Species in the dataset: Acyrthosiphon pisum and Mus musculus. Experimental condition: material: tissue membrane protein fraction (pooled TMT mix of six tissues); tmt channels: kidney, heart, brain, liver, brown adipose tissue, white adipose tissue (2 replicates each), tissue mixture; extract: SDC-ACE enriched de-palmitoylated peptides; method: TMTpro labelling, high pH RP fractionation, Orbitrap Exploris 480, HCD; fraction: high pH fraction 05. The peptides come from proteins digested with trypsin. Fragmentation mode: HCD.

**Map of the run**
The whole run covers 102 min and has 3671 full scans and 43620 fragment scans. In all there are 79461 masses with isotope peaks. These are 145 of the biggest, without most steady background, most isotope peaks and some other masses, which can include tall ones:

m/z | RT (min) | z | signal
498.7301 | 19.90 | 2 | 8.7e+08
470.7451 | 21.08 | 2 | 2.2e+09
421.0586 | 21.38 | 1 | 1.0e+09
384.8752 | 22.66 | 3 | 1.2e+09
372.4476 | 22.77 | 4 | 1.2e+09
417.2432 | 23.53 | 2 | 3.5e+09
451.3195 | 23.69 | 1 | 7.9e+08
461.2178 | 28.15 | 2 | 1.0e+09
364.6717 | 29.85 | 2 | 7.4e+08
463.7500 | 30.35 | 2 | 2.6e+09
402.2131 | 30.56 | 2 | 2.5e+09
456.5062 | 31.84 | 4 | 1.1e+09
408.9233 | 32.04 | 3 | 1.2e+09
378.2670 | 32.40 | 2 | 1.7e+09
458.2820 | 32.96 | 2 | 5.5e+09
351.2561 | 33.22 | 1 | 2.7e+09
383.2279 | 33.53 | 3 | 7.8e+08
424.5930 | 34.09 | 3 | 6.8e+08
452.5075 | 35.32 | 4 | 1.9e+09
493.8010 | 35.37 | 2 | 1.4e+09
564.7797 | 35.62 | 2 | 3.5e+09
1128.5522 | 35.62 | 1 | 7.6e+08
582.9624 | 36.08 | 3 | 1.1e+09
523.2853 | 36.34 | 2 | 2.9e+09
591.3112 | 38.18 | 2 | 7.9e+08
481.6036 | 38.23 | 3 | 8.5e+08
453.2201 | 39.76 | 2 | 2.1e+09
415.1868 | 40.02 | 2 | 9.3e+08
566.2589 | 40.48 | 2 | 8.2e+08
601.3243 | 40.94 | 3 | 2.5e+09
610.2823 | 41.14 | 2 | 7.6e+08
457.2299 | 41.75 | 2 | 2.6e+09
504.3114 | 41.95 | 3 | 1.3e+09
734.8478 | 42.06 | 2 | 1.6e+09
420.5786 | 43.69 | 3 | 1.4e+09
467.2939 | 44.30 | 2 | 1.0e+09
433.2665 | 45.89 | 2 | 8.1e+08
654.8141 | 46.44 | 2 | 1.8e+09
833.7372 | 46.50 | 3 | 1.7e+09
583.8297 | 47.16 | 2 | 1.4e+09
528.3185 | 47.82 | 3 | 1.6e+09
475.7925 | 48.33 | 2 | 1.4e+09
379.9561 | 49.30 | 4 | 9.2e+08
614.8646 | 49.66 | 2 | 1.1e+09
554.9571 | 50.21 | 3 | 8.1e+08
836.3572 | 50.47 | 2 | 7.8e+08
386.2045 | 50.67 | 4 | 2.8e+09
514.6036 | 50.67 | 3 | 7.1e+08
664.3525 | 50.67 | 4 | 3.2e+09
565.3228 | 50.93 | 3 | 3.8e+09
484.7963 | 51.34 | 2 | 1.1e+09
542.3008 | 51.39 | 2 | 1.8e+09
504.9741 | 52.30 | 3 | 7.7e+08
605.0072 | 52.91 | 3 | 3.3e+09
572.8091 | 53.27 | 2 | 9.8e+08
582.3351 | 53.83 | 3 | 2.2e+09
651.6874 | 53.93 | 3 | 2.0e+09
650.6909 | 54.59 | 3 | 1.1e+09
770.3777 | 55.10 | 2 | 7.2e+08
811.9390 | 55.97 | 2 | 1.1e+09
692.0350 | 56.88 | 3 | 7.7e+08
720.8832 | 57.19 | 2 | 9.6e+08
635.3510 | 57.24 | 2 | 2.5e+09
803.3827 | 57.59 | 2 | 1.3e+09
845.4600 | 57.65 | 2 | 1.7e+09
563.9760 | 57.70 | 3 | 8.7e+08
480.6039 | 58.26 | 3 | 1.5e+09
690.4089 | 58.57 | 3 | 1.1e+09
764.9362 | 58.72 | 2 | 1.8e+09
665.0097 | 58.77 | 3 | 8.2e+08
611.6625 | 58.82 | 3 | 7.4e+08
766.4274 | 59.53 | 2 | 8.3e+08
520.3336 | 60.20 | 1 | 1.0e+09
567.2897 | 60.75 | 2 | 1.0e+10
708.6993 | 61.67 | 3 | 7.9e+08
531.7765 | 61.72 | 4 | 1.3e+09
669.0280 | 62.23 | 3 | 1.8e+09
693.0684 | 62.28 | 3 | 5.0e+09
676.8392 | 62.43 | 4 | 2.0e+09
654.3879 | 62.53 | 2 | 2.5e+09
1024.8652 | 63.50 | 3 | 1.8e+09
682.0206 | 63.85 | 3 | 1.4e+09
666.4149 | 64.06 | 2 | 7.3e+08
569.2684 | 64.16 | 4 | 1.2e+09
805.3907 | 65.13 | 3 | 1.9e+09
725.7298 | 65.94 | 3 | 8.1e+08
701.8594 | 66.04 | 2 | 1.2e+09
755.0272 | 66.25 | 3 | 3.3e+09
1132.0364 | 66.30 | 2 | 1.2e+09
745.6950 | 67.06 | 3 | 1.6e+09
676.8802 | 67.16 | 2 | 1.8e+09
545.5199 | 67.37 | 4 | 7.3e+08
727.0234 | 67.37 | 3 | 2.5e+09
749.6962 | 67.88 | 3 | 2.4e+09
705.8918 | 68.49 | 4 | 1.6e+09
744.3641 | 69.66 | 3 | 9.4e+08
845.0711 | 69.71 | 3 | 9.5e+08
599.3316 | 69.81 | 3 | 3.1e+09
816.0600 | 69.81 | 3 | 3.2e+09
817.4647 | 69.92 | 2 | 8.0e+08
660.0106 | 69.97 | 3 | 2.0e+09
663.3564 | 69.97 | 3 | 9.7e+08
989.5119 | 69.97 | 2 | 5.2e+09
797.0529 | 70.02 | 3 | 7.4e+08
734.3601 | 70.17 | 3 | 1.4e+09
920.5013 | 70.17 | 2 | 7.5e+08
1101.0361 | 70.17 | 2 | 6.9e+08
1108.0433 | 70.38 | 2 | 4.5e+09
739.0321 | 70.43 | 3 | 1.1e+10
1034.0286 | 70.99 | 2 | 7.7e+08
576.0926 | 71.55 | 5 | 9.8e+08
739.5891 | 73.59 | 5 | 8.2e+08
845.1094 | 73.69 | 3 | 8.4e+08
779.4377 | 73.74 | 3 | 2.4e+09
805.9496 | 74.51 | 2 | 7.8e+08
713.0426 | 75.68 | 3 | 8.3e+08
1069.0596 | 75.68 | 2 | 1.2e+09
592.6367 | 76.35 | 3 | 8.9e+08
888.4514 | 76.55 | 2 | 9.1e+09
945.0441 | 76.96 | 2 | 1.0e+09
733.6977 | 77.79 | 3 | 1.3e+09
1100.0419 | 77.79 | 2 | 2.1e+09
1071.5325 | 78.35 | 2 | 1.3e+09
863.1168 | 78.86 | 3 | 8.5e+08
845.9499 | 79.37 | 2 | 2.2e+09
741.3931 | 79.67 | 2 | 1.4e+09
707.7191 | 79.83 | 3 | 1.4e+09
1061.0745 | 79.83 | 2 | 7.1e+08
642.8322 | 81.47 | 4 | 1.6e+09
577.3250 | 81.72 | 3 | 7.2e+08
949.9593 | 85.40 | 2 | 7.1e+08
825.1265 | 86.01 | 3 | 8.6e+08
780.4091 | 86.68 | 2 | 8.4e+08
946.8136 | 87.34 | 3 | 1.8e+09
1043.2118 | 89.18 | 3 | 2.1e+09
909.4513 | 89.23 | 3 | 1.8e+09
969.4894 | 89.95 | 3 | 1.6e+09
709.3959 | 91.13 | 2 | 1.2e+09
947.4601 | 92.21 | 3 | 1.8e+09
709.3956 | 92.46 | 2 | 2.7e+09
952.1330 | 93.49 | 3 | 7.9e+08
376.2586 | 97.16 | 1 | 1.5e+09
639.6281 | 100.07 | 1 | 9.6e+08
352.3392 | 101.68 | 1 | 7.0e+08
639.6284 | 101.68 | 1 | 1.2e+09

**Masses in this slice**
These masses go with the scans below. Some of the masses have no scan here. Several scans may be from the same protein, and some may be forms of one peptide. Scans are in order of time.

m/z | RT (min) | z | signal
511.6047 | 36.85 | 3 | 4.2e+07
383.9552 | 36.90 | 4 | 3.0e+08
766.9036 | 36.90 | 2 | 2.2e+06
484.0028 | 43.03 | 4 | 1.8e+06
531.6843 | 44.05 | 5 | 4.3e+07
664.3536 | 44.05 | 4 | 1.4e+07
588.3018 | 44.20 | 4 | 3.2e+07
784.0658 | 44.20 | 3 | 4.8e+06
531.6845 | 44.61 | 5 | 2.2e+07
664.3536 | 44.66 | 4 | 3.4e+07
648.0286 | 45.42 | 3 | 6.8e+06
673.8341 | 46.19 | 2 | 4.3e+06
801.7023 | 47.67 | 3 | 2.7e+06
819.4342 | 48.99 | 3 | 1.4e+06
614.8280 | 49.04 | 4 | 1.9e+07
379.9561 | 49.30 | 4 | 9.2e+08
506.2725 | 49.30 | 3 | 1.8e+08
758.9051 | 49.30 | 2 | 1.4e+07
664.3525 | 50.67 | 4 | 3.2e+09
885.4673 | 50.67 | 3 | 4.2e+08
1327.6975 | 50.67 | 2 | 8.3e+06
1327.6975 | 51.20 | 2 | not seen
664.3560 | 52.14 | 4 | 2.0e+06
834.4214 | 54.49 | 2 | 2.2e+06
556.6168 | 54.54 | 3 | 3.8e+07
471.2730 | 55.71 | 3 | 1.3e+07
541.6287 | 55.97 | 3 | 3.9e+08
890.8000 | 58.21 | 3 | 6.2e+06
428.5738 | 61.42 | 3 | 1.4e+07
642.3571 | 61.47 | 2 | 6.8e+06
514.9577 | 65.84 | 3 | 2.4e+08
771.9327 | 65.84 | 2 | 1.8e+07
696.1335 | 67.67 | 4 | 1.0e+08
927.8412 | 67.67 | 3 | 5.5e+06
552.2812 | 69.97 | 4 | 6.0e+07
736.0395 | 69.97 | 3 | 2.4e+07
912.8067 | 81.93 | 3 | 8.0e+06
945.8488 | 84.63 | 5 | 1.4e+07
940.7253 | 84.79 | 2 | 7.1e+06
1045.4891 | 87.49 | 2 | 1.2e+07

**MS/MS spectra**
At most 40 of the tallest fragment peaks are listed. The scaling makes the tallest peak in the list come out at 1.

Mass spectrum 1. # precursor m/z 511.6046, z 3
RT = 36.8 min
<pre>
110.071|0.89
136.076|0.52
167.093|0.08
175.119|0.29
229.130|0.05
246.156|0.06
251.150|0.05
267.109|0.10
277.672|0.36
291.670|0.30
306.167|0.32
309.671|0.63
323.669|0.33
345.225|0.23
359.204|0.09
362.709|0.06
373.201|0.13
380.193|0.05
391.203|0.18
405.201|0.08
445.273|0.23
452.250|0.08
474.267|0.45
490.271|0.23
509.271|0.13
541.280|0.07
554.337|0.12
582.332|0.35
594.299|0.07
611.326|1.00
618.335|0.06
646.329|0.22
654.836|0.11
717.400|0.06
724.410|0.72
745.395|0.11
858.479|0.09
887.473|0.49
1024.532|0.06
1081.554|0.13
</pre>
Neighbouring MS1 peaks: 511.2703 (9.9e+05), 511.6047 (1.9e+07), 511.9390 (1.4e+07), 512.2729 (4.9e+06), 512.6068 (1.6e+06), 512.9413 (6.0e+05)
Leading candidate: [TMTpro]-M[Oxidation]GHYLHEVAR
How sure: almost certain
Ion assignments:
mz,ion
110.071,imm H
136.076,imm Y
175.119,y1
229.130,y2-NH3
246.156,y2
251.150,int LH
267.109,int HE
306.167,y5++
323.669,b3++
345.225,y3
362.709,y6++
380.193,int LHE
405.201,b4++
445.273,b2-CH4SO
452.250,b1
474.267,y4
490.271,p-CH4SO+++
509.271,b2
541.280,y9++
582.332,b3-CH4SO
594.299,y5-NH3
611.326,y5
618.335,a3
646.329,b3
724.410,y6
745.395,b4-CH4SO
858.479,b5-CH4SO
887.473,y7
1024.532,y8
1081.554,y9

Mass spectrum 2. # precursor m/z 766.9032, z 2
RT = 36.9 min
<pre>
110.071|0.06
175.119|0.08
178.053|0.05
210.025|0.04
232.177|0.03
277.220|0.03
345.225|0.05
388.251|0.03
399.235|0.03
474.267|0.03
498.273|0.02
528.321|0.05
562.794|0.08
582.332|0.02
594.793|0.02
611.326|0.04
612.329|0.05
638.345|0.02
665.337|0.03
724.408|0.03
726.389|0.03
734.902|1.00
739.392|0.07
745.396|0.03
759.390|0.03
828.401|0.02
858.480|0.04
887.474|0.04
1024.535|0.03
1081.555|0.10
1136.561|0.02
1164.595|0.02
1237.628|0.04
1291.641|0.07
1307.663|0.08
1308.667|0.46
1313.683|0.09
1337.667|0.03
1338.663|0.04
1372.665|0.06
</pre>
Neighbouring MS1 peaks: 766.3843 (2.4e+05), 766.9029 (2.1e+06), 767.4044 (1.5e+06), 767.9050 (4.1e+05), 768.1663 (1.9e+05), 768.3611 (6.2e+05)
Same neutral mass as scan 1, at another charge and at about the same time. Shared peaks include that scan's y1, y3, y4, y5, y6, y7, y8 and y9.
Leading candidate: [TMTpro]-M[Oxidation]GHYLHEVAR
How sure: almost certain
Ion assignments:
mz,ion
110.071,imm H
175.119,y1
345.225,y3
474.267,y4
582.332,b3-CH4SO
594.793,b7++
611.326,y5
724.408,y6
734.902,p-CH4SO++
745.396,b4-CH4SO
858.480,b5-CH4SO
887.474,y7
1024.535,y8
1081.555,y9

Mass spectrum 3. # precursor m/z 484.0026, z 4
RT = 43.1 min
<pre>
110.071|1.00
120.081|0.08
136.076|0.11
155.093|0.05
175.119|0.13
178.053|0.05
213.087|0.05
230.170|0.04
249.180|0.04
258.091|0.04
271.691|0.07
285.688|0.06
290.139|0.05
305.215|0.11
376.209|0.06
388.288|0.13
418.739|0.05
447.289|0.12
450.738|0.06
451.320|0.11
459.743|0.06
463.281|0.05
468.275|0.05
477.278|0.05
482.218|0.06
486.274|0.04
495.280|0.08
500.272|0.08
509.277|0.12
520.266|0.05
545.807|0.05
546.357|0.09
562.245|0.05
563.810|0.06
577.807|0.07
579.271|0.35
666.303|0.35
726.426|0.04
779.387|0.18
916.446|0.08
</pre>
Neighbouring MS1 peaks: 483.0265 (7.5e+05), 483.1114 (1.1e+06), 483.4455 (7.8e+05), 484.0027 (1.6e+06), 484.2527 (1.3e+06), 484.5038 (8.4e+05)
Leading candidate: HK[TMTpro]NM[Oxidation]SVHLSPC[Carbamidomethyl]FR
How sure: almost certain
Ion assignments:
mz,ion
110.071,imm H
120.081,imm F
175.119,y1
258.091,int PC[Carbamidomethyl]
285.688,b2++
290.139,y4++
305.215,cleaved tag
450.738,b5-H2O++
459.743,b5++
482.218,y3
500.272,b6-H2O++
509.277,b6++
562.245,y4-NH3
577.807,b7++
579.271,y4
666.303,y5
779.387,y6
916.446,y7

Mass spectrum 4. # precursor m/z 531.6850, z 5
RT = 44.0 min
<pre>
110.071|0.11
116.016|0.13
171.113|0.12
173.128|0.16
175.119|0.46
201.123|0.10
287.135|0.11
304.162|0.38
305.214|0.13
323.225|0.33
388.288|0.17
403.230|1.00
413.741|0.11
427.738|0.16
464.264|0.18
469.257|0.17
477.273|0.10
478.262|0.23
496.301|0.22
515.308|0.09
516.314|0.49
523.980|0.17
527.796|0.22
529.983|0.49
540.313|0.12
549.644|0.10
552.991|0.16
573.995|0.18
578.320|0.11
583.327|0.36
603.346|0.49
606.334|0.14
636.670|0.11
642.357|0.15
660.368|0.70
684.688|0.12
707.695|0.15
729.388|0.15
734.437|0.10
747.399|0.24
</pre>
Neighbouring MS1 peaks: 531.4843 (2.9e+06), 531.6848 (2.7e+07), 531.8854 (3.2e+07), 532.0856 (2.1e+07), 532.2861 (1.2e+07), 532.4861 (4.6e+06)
Leading candidate: [TMTpro]-TPVSEHVTK[TMTpro]C[Carbamidomethyl]C[Carbamidomethyl]SGSLVER
How sure: almost certain
Ion assignments:
mz,ion
110.071,imm H
173.128,int VT-CO
175.119,y1
201.123,int VT
287.135,y2-NH3
304.162,y2
305.214,cleaved tag
403.230,y3
469.257,b6-H2O++
478.262,b6++
516.314,y4
527.796,b7++
529.983,b9+++
578.320,b8++
583.327,b10+++
603.346,y5
636.670,b11+++
642.357,y6-H2O
660.368,y6
684.688,b13+++
729.388,y7-H2O
747.399,y7

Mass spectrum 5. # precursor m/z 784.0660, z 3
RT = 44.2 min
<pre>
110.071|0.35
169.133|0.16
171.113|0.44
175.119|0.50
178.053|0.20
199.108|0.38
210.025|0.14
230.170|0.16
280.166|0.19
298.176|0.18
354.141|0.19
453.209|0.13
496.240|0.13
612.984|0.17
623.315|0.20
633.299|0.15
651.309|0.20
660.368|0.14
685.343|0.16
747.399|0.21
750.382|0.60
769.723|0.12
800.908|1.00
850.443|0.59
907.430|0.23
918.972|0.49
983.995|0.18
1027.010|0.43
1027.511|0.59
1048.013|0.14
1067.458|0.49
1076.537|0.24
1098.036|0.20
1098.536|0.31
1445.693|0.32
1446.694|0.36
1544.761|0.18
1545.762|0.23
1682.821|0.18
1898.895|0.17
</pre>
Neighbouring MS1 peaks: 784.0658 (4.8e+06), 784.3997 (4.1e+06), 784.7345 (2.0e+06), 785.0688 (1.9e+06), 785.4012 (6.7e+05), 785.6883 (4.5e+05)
Compared with scan 4, the neutral mass is about 304.21 Da lighter. The peaks in common include scan 4's y1, y6 and y7.
Leading candidate: TPVSEHVTK[TMTpro]C[Carbamidomethyl]C[Carbamidomethyl]SGSLVER
How sure: almost certain
Ion assignments:
mz,ion
110.071,imm H
171.113,a2
175.119,y1
199.108,b2
280.166,b3-H2O
298.176,b3
354.141,int SEH
453.209,int VSEH
496.240,b5-H2O
623.315,a6
633.299,b6-H2O
651.309,b6
660.368,y6
747.399,y7
750.382,b7
800.908,y11++
850.443,y12++
907.430,y8
918.972,y13++
1027.010,y15++
1027.511,y15++ iso1
1067.458,y9
1076.537,y16++

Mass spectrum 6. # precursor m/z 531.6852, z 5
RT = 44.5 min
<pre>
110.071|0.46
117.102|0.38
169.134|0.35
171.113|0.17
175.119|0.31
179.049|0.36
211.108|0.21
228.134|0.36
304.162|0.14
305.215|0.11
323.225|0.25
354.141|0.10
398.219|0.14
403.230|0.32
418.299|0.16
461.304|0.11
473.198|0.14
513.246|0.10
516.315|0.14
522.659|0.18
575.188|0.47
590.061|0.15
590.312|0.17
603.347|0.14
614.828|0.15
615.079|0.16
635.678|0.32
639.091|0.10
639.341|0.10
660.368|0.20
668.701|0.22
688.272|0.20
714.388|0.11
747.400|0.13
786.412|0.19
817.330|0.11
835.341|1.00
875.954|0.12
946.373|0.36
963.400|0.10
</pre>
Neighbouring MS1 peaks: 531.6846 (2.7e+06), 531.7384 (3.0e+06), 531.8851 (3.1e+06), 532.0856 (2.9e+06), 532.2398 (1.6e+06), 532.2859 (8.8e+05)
The same precursor as scan 4. Shared peaks include scan 4's y1, y2, y3, y4, y5, y6 and y7.
Leading candidate: [TMTpro]-TPVSEHVTK[TMTpro]C[Carbamidomethyl]C[Carbamidomethyl]SGSLVER
How sure: highly likely
Ion assignments:
mz,ion
110.071,imm H
175.119,y1
304.162,y2
305.215,cleaved tag
354.141,int SEH
403.230,y3
516.315,y4
603.347,y5
660.368,y6
747.400,y7

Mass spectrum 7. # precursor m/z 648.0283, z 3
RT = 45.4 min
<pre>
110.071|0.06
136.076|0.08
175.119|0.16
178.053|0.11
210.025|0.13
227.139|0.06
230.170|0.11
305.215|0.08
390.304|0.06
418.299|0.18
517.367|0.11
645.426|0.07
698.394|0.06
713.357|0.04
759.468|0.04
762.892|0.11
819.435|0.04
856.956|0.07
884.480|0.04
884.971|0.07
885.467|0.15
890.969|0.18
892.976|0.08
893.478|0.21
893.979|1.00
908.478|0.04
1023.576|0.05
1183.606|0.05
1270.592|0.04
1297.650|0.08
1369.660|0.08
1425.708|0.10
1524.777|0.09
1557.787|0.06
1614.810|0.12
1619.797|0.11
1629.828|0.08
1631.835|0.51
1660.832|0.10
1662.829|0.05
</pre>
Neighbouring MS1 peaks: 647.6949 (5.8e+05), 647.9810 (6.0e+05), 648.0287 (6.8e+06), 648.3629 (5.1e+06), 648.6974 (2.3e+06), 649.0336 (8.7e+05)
Leading candidate: [TMTpro]-IVQNC[Carbamidomethyl]GTEK[TMTpro]ER
How sure: almost certain
Ion assignments:
mz,ion
175.119,y1
305.215,cleaved tag
390.304,a1
418.299,b1
517.367,b2
645.426,b3
713.357,y9++
759.468,b4
762.892,y10++
884.480,b10++
1023.576,y6
1183.606,y7
1297.650,y8
1425.708,y9
1524.777,y10

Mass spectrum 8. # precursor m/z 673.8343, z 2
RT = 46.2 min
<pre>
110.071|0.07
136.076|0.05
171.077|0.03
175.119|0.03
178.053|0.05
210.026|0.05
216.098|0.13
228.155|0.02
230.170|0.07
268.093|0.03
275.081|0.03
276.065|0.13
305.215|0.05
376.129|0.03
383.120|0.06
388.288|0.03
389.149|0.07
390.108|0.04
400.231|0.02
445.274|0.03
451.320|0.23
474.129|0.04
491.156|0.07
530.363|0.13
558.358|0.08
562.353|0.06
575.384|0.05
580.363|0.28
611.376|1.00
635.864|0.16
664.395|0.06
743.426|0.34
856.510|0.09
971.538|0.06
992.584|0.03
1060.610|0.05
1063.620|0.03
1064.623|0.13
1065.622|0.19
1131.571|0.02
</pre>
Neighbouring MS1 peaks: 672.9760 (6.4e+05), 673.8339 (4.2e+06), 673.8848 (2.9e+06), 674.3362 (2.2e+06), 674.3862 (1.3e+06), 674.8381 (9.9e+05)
Leading candidate: TNC[Carbamidomethyl]DLYEK[TMTpro]
How sure: almost certain
Ion assignments:
mz,ion
136.076,imm Y
216.098,b2
305.215,cleaved tag
376.129,b3
389.149,int C[Carbamidomethyl]DL
390.108,int NC[Carbamidomethyl]D
451.320,y1
474.129,b4-NH3
491.156,b4
562.353,y2-H2O
580.363,y2
743.426,y3
856.510,y4
971.538,y5
1131.571,y6

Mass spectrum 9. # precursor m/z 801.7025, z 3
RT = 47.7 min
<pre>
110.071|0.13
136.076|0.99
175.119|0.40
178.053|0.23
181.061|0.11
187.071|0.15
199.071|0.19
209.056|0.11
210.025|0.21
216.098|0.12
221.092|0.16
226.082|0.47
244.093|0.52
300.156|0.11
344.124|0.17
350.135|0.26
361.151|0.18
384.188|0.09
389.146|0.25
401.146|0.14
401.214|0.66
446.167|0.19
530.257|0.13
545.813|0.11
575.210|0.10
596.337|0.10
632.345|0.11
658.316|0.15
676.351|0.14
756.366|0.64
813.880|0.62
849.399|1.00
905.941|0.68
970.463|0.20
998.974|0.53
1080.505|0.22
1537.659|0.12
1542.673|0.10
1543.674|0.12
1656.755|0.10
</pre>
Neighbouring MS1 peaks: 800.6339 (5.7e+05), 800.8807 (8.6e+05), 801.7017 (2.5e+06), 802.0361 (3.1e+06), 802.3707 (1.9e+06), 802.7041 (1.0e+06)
Leading candidate: ENYGELADC[Carbamidomethyl]C[Carbamidomethyl]TK[TMTpro]QEPER
How sure: almost certain
Ion assignments:
mz,ion
136.076,imm Y
175.119,y1
187.071,int GE
216.098,a2
221.092,int YG
226.082,b2-H2O
244.093,b2
300.156,int GEL
350.135,int YGE
384.188,y3-NH3
389.146,b3-H2O
401.214,y3
446.167,b4-H2O
530.257,y4
545.813,y6++
575.210,b5-H2O
596.337,y7++
658.316,y5
676.351,y8++
756.366,y9++
813.880,y10++
849.399,y11++
905.941,y12++
970.463,y13++
998.974,y14++
1080.505,y15++

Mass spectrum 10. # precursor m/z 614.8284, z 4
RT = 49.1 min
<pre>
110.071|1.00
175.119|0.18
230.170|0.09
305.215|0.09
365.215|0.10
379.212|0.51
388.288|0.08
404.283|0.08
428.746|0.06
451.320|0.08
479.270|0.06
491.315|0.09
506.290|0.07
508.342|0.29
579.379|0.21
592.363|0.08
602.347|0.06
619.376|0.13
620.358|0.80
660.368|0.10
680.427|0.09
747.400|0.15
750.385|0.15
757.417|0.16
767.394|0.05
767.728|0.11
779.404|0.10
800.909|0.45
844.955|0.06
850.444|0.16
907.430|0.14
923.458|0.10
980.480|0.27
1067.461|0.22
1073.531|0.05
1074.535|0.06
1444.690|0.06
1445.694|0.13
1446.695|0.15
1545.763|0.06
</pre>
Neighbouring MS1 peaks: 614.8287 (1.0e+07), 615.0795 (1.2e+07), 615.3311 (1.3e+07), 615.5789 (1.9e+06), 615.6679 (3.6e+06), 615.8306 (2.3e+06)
Against scan 5, this peptide measures about 106.11 Da heavier. Shared peaks include scan 5's y1, y6, y7, y8, y9, y11++ and y12++. Shifted by that mass: scan 5's b3 to 404.283 (b1 here), b6 to 757.417 (b4 here).
Leading candidate: [TMTpro]-VSEHVTK[TMTpro]C[Carbamidomethyl]C[Carbamidomethyl]SGSLVER
How sure: almost certain
Ion assignments:
mz,ion
110.071,imm H
175.119,y1
305.215,cleaved tag
379.212,b4++
404.283,b1
428.746,b5++
479.270,b6++
491.315,b2
592.363,a3
602.347,b3-H2O
620.358,b3
660.368,y6
747.400,y7
750.385,y10++
757.417,b4
800.909,y11++
850.444,y12++
907.430,y8
1067.461,y9

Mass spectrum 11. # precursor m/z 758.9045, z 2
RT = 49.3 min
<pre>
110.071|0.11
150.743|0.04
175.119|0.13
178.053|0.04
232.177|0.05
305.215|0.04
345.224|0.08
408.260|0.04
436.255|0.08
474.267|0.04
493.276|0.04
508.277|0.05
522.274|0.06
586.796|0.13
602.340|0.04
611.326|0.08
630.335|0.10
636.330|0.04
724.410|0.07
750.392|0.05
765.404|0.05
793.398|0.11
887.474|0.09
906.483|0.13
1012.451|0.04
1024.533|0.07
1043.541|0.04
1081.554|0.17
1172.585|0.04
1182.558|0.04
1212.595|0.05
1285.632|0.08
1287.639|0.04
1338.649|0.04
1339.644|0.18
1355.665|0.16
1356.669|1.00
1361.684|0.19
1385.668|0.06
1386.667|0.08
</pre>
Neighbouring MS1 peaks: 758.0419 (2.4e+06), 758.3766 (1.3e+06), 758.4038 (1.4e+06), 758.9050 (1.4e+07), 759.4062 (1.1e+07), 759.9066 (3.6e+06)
Against scan 2, the neutral mass is about 16.00 Da lighter. Shared peaks include scan 2's y1, y3, y4, y5, y6, y7, y8 and y9. Moved by the same mass, divided by the ion's charge: that scan's b7++ to 586.796.
Leading candidate: [TMTpro]-MGHYLHEVAR
How sure: almost certain
Ion assignments:
mz,ion
110.071,imm H
175.119,y1
305.215,cleaved tag
345.224,y3
408.260,a1
436.255,b1
474.267,y4
493.276,b2
522.274,b6++
586.796,b7++
602.340,a3
611.326,y5
630.335,b3
636.330,b8++
724.410,y6
750.392,p-NH3++
765.404,a4
793.398,b4
887.474,y7
906.483,b5
1024.533,y8
1043.541,b6
1081.554,y9
1172.585,b7

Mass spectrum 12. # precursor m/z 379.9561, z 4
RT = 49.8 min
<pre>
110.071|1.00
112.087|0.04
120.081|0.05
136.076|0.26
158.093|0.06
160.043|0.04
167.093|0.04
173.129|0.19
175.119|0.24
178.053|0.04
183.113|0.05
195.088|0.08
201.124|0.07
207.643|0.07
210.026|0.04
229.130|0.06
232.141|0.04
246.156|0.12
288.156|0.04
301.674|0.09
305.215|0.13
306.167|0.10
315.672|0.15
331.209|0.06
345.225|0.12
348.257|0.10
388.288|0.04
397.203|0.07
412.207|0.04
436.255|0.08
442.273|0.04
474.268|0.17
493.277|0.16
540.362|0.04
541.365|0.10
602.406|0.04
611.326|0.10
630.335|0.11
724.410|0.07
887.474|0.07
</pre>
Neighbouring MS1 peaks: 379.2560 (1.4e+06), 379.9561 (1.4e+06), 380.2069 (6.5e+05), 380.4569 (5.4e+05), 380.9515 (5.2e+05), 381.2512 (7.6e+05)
The same neutral mass as scan 11, at another charge and at about the same time. The peaks in common include that scan's b2, b3, y1, y3, y4, y5, y6 and y7.
Leading candidate: [TMTpro]-MGHYLHEVAR
How sure: almost certain
Ion assignments:
mz,ion
110.071,imm H
112.087,imm R-NH3
136.076,imm Y
158.093,y1-NH3
167.093,int GH-CO
175.119,y1
195.088,int GH
229.130,y2-NH3
246.156,y2
305.215,cleaved tag
306.167,y5++
315.672,b3++
345.225,y3
397.203,b4++
436.255,b1
474.268,y4
493.277,b2
611.326,y5
630.335,b3
724.410,y6
887.474,y7

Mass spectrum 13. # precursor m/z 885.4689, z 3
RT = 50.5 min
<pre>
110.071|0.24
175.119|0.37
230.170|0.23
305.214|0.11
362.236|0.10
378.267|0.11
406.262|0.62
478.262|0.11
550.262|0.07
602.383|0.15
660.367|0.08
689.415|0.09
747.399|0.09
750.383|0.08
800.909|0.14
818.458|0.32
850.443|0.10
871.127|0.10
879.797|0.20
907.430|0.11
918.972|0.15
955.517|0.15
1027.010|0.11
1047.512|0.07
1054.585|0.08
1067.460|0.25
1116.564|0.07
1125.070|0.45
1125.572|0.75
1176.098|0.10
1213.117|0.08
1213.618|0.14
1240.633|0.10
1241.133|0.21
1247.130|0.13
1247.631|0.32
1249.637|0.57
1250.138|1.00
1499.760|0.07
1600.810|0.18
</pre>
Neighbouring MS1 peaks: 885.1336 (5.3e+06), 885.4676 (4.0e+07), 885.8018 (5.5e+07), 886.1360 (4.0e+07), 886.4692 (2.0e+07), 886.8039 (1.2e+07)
Same neutral mass as scan 4, in a different charge state, but 7 min later. The peaks in common include that scan's b6++, y1, y6 and y7.
Leading candidate: [TMTpro]-TPVSEHVTK[TMTpro]C[Carbamidomethyl]C[Carbamidomethyl]SGSLVER
How sure: almost certain
Ion assignments:
mz,ion
110.071,imm H
175.119,y1
305.214,cleaved tag
378.267,a1
406.262,b1
478.262,b6++
550.262,int PVSEH
602.383,b3
660.367,y6
689.415,b4
747.399,y7
750.383,y10++
800.909,y11++
818.458,b5
850.443,y12++
879.797,p-NH3+++
907.430,y8
918.972,y13++
955.517,b6
1027.010,y15++
1054.585,b7
1067.460,y9
1116.564,y17-NH3++
1125.070,y17++
1125.572,y17++ iso1
1240.633,b17++
1241.133,b17++ iso1
1499.760,y10
1600.810,y11

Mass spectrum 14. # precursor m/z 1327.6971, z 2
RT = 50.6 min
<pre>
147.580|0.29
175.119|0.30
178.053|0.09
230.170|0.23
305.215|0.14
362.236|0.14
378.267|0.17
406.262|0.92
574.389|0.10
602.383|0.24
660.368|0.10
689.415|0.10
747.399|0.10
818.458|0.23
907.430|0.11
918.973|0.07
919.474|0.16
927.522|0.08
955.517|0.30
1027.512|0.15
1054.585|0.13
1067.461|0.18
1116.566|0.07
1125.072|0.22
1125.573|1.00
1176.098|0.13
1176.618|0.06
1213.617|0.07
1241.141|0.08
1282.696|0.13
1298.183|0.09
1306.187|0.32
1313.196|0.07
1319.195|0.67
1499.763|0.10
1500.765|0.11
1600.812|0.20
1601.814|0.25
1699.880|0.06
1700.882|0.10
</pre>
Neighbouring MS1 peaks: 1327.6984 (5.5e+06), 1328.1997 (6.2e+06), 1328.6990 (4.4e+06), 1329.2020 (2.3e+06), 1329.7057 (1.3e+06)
The same neutral mass as scan 13, in a different charge state and at about the same time. Shared peaks include that scan's y6, y7, y8, y9, y10, y11, y13++ and y17++.
Leading candidate: [TMTpro]-TPVSEHVTK[TMTpro]C[Carbamidomethyl]C[Carbamidomethyl]SGSLVER
How sure: almost certain
Ion assignments:
mz,ion
175.119,y1
305.215,cleaved tag
378.267,a1
406.262,b1
574.389,a3
602.383,b3
660.368,y6
689.415,b4
747.399,y7
818.458,b5
907.430,y8
918.973,y13++
927.522,a6
955.517,b6
1054.585,b7
1067.461,y9
1116.566,y17-NH3++
1125.072,y17++
1319.195,p-NH3++
1499.763,y10
1500.765,y10 iso1
1600.812,y11
1601.814,y11 iso1
1699.880,y12
1700.882,y12 iso1

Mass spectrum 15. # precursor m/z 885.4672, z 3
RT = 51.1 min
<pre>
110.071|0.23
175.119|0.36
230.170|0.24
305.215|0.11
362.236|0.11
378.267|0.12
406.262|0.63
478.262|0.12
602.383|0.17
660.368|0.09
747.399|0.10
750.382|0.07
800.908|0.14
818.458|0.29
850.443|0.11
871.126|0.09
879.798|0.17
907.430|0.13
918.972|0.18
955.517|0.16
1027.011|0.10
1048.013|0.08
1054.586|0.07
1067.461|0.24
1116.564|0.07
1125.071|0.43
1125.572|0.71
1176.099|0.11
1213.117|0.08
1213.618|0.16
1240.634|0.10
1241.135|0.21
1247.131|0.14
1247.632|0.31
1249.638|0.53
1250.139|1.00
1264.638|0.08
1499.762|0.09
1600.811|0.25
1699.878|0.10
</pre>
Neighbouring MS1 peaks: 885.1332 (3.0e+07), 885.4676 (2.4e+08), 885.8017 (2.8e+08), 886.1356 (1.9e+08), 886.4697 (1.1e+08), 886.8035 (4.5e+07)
The same neutral mass as scan 14, in a different charge state and at about the same time. The peaks in common include that scan's y7, y8, y9, y10, y11, y12, y13++ and y17++.
Leading candidate: [TMTpro]-TPVSEHVTK[TMTpro]C[Carbamidomethyl]C[Carbamidomethyl]SGSLVER
How sure: almost certain
Ion assignments:
mz,ion
110.071,imm H
175.119,y1
305.215,cleaved tag
378.267,a1
406.262,b1
478.262,b6++
602.383,b3
660.368,y6
747.399,y7
750.382,y10++
800.908,y11++
818.458,b5
850.443,y12++
879.798,p-NH3+++
907.430,y8
918.972,y13++
955.517,b6
1027.011,y15++
1054.586,b7
1067.461,y9
1116.564,y17-NH3++
1125.071,y17++
1125.572,y17++ iso1
1240.634,b17++
1241.135,b17++ iso1
1499.762,y10
1600.811,y11
1699.878,y12

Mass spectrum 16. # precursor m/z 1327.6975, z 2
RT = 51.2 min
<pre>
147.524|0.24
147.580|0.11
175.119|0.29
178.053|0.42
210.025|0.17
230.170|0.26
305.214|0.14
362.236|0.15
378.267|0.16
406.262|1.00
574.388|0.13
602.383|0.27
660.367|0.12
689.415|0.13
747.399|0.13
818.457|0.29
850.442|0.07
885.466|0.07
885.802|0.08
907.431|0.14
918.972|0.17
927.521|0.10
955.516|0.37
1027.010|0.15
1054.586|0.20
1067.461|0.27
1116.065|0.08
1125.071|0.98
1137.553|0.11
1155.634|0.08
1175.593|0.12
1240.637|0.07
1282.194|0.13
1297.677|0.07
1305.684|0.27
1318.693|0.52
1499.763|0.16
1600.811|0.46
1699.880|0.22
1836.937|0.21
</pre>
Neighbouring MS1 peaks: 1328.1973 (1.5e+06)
The same neutral mass as scan 15, at another charge and at about the same time. The peaks in common include that scan's y9, y10, y11, y12, y12++, y13++, y15++ and y17++.
Leading candidate: [TMTpro]-TPVSEHVTK[TMTpro]C[Carbamidomethyl]C[Carbamidomethyl]SGSLVER
How sure: almost certain
Ion assignments:
mz,ion
175.119,y1
305.214,cleaved tag
378.267,a1
406.262,b1
574.388,a3
602.383,b3
660.367,y6
689.415,b4
747.399,y7
818.457,b5
850.442,y12++
907.431,y8
918.972,y13++
927.521,a6
955.516,b6
1027.010,y15++
1054.586,b7
1067.461,y9
1116.065,y17-H2O++
1125.071,y17++
1155.634,b8
1240.637,b17++
1318.693,p-H2O++
1499.763,y10
1600.811,y11
1699.880,y12
1836.937,y13

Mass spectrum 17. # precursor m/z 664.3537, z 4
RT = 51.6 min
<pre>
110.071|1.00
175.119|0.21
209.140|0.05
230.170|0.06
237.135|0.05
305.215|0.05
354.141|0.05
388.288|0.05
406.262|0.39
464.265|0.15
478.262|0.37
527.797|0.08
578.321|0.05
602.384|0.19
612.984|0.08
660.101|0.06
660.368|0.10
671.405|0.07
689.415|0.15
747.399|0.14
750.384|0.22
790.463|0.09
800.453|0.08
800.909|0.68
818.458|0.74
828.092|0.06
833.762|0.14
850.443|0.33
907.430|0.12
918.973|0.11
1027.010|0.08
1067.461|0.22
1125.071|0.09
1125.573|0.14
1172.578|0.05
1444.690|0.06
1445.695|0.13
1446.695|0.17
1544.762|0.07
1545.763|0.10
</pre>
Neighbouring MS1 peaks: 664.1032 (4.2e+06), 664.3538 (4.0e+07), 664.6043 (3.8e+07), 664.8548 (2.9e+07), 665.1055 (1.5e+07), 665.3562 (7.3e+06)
Same neutral mass as scan 13, in a different charge state. Shared peaks include that scan's y8, y9, y10++, y11++, y12++, y13++, y15++ and y17++.
Leading candidate: [TMTpro]-TPVSEHVTK[TMTpro]C[Carbamidomethyl]C[Carbamidomethyl]SGSLVER
How sure: almost certain
Ion assignments:
mz,ion
110.071,imm H
175.119,y1
209.140,int HV-CO
237.135,int HV
305.215,cleaved tag
354.141,int SEH
406.262,b1
478.262,b6++
527.797,b7++
578.321,b8++
602.384,b3
612.984,y13+++
660.101,p-NH3++++
660.368,y6
671.405,b4-H2O
689.415,b4
747.399,y7
750.384,y10++
790.463,a5
800.453,b5-H2O
800.909,y11++
818.458,b5
850.443,y12++
907.430,y8
918.973,y13++
1027.010,y15++
1067.461,y9
1125.071,y17++
1125.573,y17++ iso1

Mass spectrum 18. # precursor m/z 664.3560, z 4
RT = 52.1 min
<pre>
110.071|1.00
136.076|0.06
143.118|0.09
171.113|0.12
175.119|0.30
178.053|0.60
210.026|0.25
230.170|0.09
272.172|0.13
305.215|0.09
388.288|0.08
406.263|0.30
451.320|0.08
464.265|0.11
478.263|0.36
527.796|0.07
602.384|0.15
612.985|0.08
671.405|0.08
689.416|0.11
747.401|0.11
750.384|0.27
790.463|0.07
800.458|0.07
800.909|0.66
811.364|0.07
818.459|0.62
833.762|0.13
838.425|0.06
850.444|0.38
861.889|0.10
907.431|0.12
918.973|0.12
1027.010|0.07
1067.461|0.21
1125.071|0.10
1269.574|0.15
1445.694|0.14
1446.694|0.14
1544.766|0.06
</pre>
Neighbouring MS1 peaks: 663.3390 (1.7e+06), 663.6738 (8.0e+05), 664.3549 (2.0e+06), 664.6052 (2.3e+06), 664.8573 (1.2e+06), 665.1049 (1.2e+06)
Same neutral mass as scan 4, at another charge, but 8 min later. Shared peaks include scan 4's b6++, b7++, y1 and y7.
Leading candidate: [TMTpro]-TPVSEHVTK[TMTpro]C[Carbamidomethyl]C[Carbamidomethyl]SGSLVER
How sure: almost certain
Ion assignments:
mz,ion
110.071,imm H
175.119,y1
305.215,cleaved tag
406.263,b1
478.263,b6++
527.796,b7++
602.384,b3
612.985,y13+++
671.405,b4-H2O
689.416,b4
747.401,y7
750.384,y10++
790.463,a5
800.909,y11++
818.459,b5
850.444,y12++
907.431,y8
918.973,y13++
1027.010,y15++
1067.461,y9
1125.071,y17++

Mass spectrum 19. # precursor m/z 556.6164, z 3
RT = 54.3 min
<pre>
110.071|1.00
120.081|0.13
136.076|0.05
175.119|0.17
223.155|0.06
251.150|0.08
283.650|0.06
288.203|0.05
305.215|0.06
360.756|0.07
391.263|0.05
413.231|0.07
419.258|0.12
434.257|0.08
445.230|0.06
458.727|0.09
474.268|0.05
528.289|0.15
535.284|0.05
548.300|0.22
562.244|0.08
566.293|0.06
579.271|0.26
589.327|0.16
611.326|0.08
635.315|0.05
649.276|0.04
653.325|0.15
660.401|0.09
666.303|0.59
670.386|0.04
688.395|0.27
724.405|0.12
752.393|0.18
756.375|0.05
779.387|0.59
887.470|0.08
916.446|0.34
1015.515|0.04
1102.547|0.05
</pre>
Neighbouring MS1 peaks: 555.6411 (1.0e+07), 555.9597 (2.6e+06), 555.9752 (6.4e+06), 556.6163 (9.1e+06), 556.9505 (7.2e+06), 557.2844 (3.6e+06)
Against scan 3, the neutral mass is about 265.15 Da lighter. Recurring here: scan 3's y1, y4, y5, y6 and y7. Shifted by that mass, divided by the ion's charge: scan 3's b7++ to 445.230 (b5++ here).
Leading candidate: [TMTpro]-NM[Oxidation]SVHLSPC[Carbamidomethyl]FR
How sure: almost certain
Ion assignments:
mz,ion
110.071,imm H
120.081,imm F
175.119,y1
223.155,int HL-CO
251.150,int HL
305.215,cleaved tag
391.263,a1
419.258,b1
445.230,b5++
458.727,y7++
535.284,p-CH4SO+++
562.244,y4-NH3
566.293,b2
579.271,y4
589.327,b3-CH4SO
635.315,b3-H2O
649.276,y5-NH3
653.325,b3
666.303,y5
688.395,b4-CH4SO
752.393,b4
779.387,y6
916.446,y7
1015.515,y8
1102.547,y9

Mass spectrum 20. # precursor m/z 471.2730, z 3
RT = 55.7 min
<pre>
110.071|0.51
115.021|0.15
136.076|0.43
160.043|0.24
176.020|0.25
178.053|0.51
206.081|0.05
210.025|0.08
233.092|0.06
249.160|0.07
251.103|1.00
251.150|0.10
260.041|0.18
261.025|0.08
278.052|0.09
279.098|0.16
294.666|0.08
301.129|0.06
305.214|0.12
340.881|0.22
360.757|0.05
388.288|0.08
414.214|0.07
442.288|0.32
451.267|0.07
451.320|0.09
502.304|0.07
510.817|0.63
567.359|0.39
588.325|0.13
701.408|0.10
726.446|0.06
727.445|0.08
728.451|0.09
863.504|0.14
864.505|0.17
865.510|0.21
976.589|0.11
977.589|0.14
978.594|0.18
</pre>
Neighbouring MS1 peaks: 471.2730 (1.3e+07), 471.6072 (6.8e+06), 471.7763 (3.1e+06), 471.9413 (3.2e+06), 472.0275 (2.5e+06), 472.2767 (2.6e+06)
Leading candidate: DYLHYIRK[TMTpro]
How sure: almost certain
Ion assignments:
mz,ion
110.071,imm H
136.076,imm Y
251.103,a2
251.150,int LH
279.098,b2
301.129,int HY
305.214,cleaved tag
340.881,y5+++
360.757,y3++
414.214,int YLH
442.288,y4++
451.320,y1
502.304,y5-NH3++
510.817,y5++
567.359,y6++

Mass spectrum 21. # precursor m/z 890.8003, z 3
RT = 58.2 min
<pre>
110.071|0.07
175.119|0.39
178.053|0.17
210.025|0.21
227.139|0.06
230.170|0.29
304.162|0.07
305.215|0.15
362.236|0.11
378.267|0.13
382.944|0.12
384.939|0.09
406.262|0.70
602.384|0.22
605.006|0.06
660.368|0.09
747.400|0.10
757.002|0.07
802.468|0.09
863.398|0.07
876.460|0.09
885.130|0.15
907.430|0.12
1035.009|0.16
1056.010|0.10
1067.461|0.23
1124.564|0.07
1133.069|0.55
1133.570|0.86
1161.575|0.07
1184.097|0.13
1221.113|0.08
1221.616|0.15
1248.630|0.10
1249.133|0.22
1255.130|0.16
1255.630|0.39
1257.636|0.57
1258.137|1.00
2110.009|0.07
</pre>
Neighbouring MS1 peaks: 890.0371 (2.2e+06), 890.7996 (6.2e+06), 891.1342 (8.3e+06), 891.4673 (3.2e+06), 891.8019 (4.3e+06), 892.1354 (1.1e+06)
Leading candidate: [TMTpro]-TPVSEH[Oxidation]VTK[TMTpro]C[Carbamidomethyl]C[Carbamidomethyl]SGSLVER
How sure: less likely
Ion assignments:
mz,ion
110.071,imm H
175.119,y1
304.162,y2
305.215,cleaved tag
378.267,a1
406.262,b1
602.384,b3
660.368,y6
747.400,y7
802.468,b9++
885.130,p-NH3+++
907.430,y8
1035.009,y15++
1067.461,y9
1124.564,y17-NH3++
1133.069,y17++
1133.570,y17++ iso1
1248.630,b17++
1249.133,b17++ iso1

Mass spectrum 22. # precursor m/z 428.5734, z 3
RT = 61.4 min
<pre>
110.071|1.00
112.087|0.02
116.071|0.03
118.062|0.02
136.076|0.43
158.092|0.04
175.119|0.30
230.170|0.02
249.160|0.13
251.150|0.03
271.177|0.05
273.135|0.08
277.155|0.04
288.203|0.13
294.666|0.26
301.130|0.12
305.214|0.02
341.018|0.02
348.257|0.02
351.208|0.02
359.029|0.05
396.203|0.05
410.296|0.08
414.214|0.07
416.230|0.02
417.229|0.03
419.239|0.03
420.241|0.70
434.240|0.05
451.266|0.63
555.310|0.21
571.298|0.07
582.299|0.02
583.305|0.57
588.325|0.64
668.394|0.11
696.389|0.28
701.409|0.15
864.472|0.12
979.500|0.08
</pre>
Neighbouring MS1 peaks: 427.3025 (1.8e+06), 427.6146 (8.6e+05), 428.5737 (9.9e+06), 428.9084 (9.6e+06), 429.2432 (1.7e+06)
Leading candidate: [TMTpro]-DYLHYIR
How sure: almost certain
Ion assignments:
mz,ion
110.071,imm H
112.087,imm R-NH3
136.076,imm Y
158.092,y1-NH3
175.119,y1
249.160,int YL-CO
251.150,int LH
271.177,y2-NH3
273.135,int HY-CO
277.155,int YL
288.203,y2
294.666,y4++
301.130,int HY
305.214,cleaved tag
351.208,y5++
414.214,int YLH
417.229,b4++
420.241,b1
434.240,y3-NH3
451.266,y3
571.298,y4-NH3
583.305,b2
588.325,y4
668.394,a3
696.389,b3
701.409,y5
864.472,y6

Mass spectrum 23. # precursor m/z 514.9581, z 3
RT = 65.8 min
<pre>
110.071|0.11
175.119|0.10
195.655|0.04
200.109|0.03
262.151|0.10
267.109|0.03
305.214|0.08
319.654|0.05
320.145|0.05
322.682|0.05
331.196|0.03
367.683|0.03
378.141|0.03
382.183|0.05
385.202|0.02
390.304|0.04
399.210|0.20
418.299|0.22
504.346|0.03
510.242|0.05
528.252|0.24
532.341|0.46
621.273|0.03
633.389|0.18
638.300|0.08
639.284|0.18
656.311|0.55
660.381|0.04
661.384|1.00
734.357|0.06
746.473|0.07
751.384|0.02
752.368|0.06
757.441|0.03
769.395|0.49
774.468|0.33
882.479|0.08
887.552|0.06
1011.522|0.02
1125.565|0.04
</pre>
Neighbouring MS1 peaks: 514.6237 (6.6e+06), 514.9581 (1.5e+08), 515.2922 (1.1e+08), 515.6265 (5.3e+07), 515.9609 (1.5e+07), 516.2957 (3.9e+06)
Leading candidate: [TMTpro]-LNELLQEHSR
How sure: almost certain
Ion assignments:
mz,ion
110.071,imm H
175.119,y1
200.109,y3++
262.151,y2
267.109,int EH
305.214,cleaved tag
319.654,y5-H2O++
320.145,y5-NH3++
382.183,y3-NH3
385.202,y6++
390.304,a1
399.210,y3
418.299,b1
504.346,a2
510.242,y4-H2O
528.252,y4
532.341,b2
633.389,a3
638.300,y5-H2O
639.284,y5-NH3
656.311,y5
661.384,b3
746.473,a4
751.384,y6-H2O
752.368,y6-NH3
757.441,b4-NH3
769.395,y6
774.468,b4
882.479,y7
887.552,b5
1011.522,y8
1125.565,y9

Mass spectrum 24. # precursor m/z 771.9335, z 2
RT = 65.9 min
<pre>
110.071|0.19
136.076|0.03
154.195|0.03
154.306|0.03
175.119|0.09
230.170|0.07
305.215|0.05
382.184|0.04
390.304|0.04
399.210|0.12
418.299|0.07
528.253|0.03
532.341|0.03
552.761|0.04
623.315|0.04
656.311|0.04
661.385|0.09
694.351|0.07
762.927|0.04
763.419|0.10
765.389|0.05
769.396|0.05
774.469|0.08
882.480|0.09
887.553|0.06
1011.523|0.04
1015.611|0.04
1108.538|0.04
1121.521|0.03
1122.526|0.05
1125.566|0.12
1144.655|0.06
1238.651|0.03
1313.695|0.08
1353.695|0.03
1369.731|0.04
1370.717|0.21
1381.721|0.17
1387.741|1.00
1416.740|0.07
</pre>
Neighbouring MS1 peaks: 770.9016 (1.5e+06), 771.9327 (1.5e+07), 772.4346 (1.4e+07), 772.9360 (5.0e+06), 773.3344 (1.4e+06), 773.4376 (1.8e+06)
The same neutral mass as scan 23, in a different charge state and at about the same time. The peaks in common include that scan's y1, y3, y4, y5, y6, y7, y8 and y9.
Leading candidate: [TMTpro]-LNELLQEHSR
How sure: almost certain
Ion assignments:
mz,ion
110.071,imm H
175.119,y1
305.215,cleaved tag
382.184,y3-NH3
390.304,a1
399.210,y3
418.299,b1
528.253,y4
532.341,b2
656.311,y5
661.385,b3
762.927,p-H2O++
763.419,p-NH3++
769.396,y6
774.469,b4
882.480,y7
887.553,b5
1011.523,y8
1015.611,b6
1108.538,y9-NH3
1125.566,y9
1144.655,b7

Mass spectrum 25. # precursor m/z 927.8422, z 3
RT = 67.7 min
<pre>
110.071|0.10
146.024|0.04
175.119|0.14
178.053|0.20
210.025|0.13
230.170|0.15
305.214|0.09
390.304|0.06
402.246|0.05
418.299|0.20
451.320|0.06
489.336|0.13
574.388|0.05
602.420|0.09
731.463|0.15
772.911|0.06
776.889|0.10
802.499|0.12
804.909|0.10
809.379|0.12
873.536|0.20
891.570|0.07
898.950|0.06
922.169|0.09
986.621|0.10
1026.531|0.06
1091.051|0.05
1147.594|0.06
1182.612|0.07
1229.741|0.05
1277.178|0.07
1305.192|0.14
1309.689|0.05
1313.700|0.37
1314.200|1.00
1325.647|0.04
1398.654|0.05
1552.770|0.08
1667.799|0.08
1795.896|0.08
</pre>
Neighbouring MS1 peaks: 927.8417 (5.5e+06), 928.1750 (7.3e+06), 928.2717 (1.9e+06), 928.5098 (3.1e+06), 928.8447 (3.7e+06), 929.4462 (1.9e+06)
Leading candidate: LALEAAIK[TMTpro]DNEC[Carbamidomethyl]EEGK[TMTpro]GGIR
How sure: highly likely
Ion assignments:
mz,ion
175.119,y1
305.214,cleaved tag
402.246,y4
776.889,y11++
891.570,y6
922.169,p-NH3+++
1229.741,b9
1309.689,y9
1552.770,y11
1667.799,y12

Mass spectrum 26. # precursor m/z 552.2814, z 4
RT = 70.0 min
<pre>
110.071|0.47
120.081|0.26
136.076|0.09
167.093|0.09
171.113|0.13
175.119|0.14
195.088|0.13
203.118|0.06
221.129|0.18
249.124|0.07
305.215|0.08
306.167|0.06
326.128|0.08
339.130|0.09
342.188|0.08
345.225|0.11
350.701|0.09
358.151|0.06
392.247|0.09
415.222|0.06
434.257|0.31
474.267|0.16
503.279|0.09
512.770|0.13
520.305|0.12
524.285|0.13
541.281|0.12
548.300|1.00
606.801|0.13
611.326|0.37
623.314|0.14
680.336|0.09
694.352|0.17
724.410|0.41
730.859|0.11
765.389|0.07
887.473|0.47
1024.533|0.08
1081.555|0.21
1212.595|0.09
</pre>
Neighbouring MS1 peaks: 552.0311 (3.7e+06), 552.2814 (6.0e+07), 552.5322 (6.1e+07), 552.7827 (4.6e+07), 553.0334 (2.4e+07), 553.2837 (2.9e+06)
Relative to scan 12, this peptide measures about 689.30 Da heavier. The peaks in common include scan 12's y1, y3, y4, y5, y5++, y6 and y7.
Leading candidate: [TMTpro]-ENPTTFMGHYLHEVAR
How sure: almost certain
Ion assignments:
mz,ion
110.071,imm H
120.081,imm F
136.076,imm Y
167.093,int GH-CO
171.113,int VA
175.119,y1
195.088,int GH
221.129,int TF-CO
249.124,int TF
305.215,cleaved tag
306.167,y5++
326.128,int MGH
345.225,y3
358.151,int GHY
434.257,b1
474.267,y4
512.770,y8++
520.305,a2
541.281,y9++
548.300,b2
606.801,y10++
611.326,y5
680.336,y11++
724.410,y6
730.859,y12++
887.473,y7
1024.533,y8
1081.555,y9
1212.595,y10

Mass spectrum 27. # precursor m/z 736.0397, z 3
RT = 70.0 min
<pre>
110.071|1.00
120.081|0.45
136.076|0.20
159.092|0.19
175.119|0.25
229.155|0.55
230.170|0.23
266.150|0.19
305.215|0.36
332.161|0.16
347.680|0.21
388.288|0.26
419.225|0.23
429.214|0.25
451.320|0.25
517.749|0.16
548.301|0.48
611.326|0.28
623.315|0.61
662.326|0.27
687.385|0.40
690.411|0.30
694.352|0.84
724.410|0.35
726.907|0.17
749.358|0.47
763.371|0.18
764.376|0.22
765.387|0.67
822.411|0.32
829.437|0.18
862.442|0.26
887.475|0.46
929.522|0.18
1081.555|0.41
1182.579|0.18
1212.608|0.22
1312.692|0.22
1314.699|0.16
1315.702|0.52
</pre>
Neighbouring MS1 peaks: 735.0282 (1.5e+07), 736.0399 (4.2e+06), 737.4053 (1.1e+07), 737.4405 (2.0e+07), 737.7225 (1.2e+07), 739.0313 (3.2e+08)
Same neutral mass as scan 26, at another charge and at about the same time. Shared peaks include that scan's b2, y1, y5, y6, y7 and y9.
Leading candidate: [TMTpro]-ENPTTFMGHYLHEVAR
How sure: almost certain
Ion assignments:
mz,ion
110.071,imm H
120.081,imm F
136.076,imm Y
175.119,y1
305.215,cleaved tag
548.301,b2
611.326,y5
724.410,y6
829.437,b5-H2O
887.475,y7
1081.555,y9
1182.579,b8

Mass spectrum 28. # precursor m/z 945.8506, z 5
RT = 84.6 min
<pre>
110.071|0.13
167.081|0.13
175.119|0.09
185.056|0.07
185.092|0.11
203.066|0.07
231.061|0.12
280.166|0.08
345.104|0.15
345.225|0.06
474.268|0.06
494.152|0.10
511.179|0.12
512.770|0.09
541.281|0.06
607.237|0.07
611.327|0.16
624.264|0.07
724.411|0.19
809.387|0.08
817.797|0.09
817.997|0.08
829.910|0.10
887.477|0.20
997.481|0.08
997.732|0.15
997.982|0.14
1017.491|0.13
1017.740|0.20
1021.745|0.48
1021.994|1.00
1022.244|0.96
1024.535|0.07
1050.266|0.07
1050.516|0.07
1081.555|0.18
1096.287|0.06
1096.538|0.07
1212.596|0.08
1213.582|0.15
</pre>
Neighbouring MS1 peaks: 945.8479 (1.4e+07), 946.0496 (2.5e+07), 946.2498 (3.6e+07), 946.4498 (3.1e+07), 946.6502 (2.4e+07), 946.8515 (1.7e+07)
Compared with scan 27, this peptide measures about 2519.12 Da heavier. The peaks in common include scan 27's y1, y5, y6, y7 and y9.
Leading candidate: DDNPSLPPFERPEAEAMC[Carbamidomethyl]TSFK[TMTpro]ENPTTFMGHYLHEVAR
How sure: highly likely
Ion assignments:
mz,ion
110.071,imm H
175.119,y1
203.066,a2
231.061,b2
345.104,b3
345.225,y3
474.268,y4
511.179,b5-H2O
512.770,y8++
541.281,y9++
611.327,y5
624.264,b6-H2O
724.411,y6
829.910,y14++
887.477,y7
1024.535,y8
1081.555,y9
1212.596,y10

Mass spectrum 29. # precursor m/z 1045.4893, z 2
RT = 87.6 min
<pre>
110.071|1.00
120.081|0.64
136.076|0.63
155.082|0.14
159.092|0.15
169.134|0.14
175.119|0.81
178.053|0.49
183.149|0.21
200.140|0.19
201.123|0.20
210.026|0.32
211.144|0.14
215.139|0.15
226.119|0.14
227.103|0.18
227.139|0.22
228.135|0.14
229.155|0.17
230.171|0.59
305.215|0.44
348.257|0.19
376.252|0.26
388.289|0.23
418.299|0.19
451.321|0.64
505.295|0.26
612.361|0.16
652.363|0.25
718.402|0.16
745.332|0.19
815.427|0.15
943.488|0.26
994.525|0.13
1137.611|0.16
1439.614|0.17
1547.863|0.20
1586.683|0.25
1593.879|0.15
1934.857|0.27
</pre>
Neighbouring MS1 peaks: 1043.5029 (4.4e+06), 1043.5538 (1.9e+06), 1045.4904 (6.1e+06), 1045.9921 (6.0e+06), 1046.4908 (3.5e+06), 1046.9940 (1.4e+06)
Leading candidate: [TMTpro]-AEFYQIC[Carbamidomethyl]EFMYER
How sure: almost certain
Ion assignments:
mz,ion
120.081,imm F
136.076,imm Y
175.119,y1
305.215,cleaved tag
348.257,a1
376.252,b1
505.295,b2
652.363,b3
745.332,y5
815.427,b4
943.488,b5

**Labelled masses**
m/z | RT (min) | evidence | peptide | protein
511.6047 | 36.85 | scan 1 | [TMTpro]-M[Oxidation]GHYLHEVAR | Alb
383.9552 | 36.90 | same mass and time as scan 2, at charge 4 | [TMTpro]-M[Oxidation]GHYLHEVAR | Alb
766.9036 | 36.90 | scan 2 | [TMTpro]-M[Oxidation]GHYLHEVAR | Alb
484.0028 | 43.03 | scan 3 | HK[TMTpro]NM[Oxidation]SVHLSPC[Carbamidomethyl]FR | Rps11
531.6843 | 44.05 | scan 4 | [TMTpro]-TPVSEHVTK[TMTpro]C[Carbamidomethyl]C[Carbamidomethyl]SGSLVER | Alb
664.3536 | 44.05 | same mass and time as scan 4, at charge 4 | [TMTpro]-TPVSEHVTK[TMTpro]C[Carbamidomethyl]C[Carbamidomethyl]SGSLVER | Alb
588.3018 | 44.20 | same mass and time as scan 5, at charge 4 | TPVSEHVTK[TMTpro]C[Carbamidomethyl]C[Carbamidomethyl]SGSLVER | Alb
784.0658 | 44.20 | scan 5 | TPVSEHVTK[TMTpro]C[Carbamidomethyl]C[Carbamidomethyl]SGSLVER | Alb
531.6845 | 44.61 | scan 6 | [TMTpro]-TPVSEHVTK[TMTpro]C[Carbamidomethyl]C[Carbamidomethyl]SGSLVER | Alb
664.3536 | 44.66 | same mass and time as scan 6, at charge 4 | [TMTpro]-TPVSEHVTK[TMTpro]C[Carbamidomethyl]C[Carbamidomethyl]SGSLVER | Alb
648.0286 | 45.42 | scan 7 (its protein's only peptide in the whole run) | [TMTpro]-IVQNC[Carbamidomethyl]GTEK[TMTpro]ER | Cnnm4 (rests on one peptide)
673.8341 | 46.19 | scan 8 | TNC[Carbamidomethyl]DLYEK[TMTpro] | Alb
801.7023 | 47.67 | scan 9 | ENYGELADC[Carbamidomethyl]C[Carbamidomethyl]TK[TMTpro]QEPER | Alb
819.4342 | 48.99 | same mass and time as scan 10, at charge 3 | [TMTpro]-VSEHVTK[TMTpro]C[Carbamidomethyl]C[Carbamidomethyl]SGSLVER | Alb
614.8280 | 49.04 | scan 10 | [TMTpro]-VSEHVTK[TMTpro]C[Carbamidomethyl]C[Carbamidomethyl]SGSLVER | Alb
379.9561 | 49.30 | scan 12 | [TMTpro]-MGHYLHEVAR | Alb
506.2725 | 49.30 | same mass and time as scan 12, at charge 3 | [TMTpro]-MGHYLHEVAR | Alb
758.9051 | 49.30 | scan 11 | [TMTpro]-MGHYLHEVAR | Alb
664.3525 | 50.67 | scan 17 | [TMTpro]-TPVSEHVTK[TMTpro]C[Carbamidomethyl]C[Carbamidomethyl]SGSLVER | Alb
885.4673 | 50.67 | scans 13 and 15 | [TMTpro]-TPVSEHVTK[TMTpro]C[Carbamidomethyl]C[Carbamidomethyl]SGSLVER | Alb
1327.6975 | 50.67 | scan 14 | [TMTpro]-TPVSEHVTK[TMTpro]C[Carbamidomethyl]C[Carbamidomethyl]SGSLVER | Alb
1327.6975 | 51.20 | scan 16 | [TMTpro]-TPVSEHVTK[TMTpro]C[Carbamidomethyl]C[Carbamidomethyl]SGSLVER | Alb
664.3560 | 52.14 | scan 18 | [TMTpro]-TPVSEHVTK[TMTpro]C[Carbamidomethyl]C[Carbamidomethyl]SGSLVER | Alb
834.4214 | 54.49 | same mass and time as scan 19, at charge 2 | [TMTpro]-NM[Oxidation]SVHLSPC[Carbamidomethyl]FR | Rps11
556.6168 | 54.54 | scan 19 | [TMTpro]-NM[Oxidation]SVHLSPC[Carbamidomethyl]FR | Rps11
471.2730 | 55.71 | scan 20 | DYLHYIRK[TMTpro] | Rps11
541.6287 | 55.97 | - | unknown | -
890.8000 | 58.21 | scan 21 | [TMTpro]-TPVSEH[Oxidation]VTK[TMTpro]C[Carbamidomethyl]C[Carbamidomethyl]SGSLVER (only a guess) | Alb, if the peptide is right
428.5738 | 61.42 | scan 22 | [TMTpro]-DYLHYIR | Rps11
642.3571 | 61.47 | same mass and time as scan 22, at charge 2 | [TMTpro]-DYLHYIR | Rps11
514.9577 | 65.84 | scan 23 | [TMTpro]-LNELLQEHSR | Slc12a1
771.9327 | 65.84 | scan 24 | [TMTpro]-LNELLQEHSR | Slc12a1
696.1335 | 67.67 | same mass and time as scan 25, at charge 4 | LALEAAIK[TMTpro]DNEC[Carbamidomethyl]EEGK[TMTpro]GGIR | Slc12a1
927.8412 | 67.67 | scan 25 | LALEAAIK[TMTpro]DNEC[Carbamidomethyl]EEGK[TMTpro]GGIR | Slc12a1
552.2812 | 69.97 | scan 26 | [TMTpro]-ENPTTFMGHYLHEVAR | Alb
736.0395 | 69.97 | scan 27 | [TMTpro]-ENPTTFMGHYLHEVAR | Alb
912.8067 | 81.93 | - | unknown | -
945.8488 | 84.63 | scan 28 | DDNPSLPPFERPEAEAMC[Carbamidomethyl]TSFK[TMTpro]ENPTTFMGHYLHEVAR | Alb
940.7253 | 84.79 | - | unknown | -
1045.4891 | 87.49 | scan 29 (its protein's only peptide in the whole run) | [TMTpro]-AEFYQIC[Carbamidomethyl]EFMYER | Vps8 (rests on one peptide)

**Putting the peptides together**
- Scans 1, 2, 4, 5, 6, 8, 9, 10, 11, 12, 13, 14, 15, 16, 17, 18, 26, 27 and 28: 7 peptides of Albumin (Alb, P07724). These scans cover residues 106-122, 131-168, 414-421 and 491-508 of its 608 residues. Scan 21 may belong here too.
- Scans 3, 19, 20 and 22: 4 peptides of Small ribosomal subunit protein uS17 (Rps11, P62281). These scans cover residues 91-98 and 106-118 of its 158 residues.
- Scans 23, 24 and 25: 2 peptides of Solute carrier family 12 member 1 (Slc12a1, P55014). These scans cover residues 835-854 and 1035-1044 of its 1095 residues.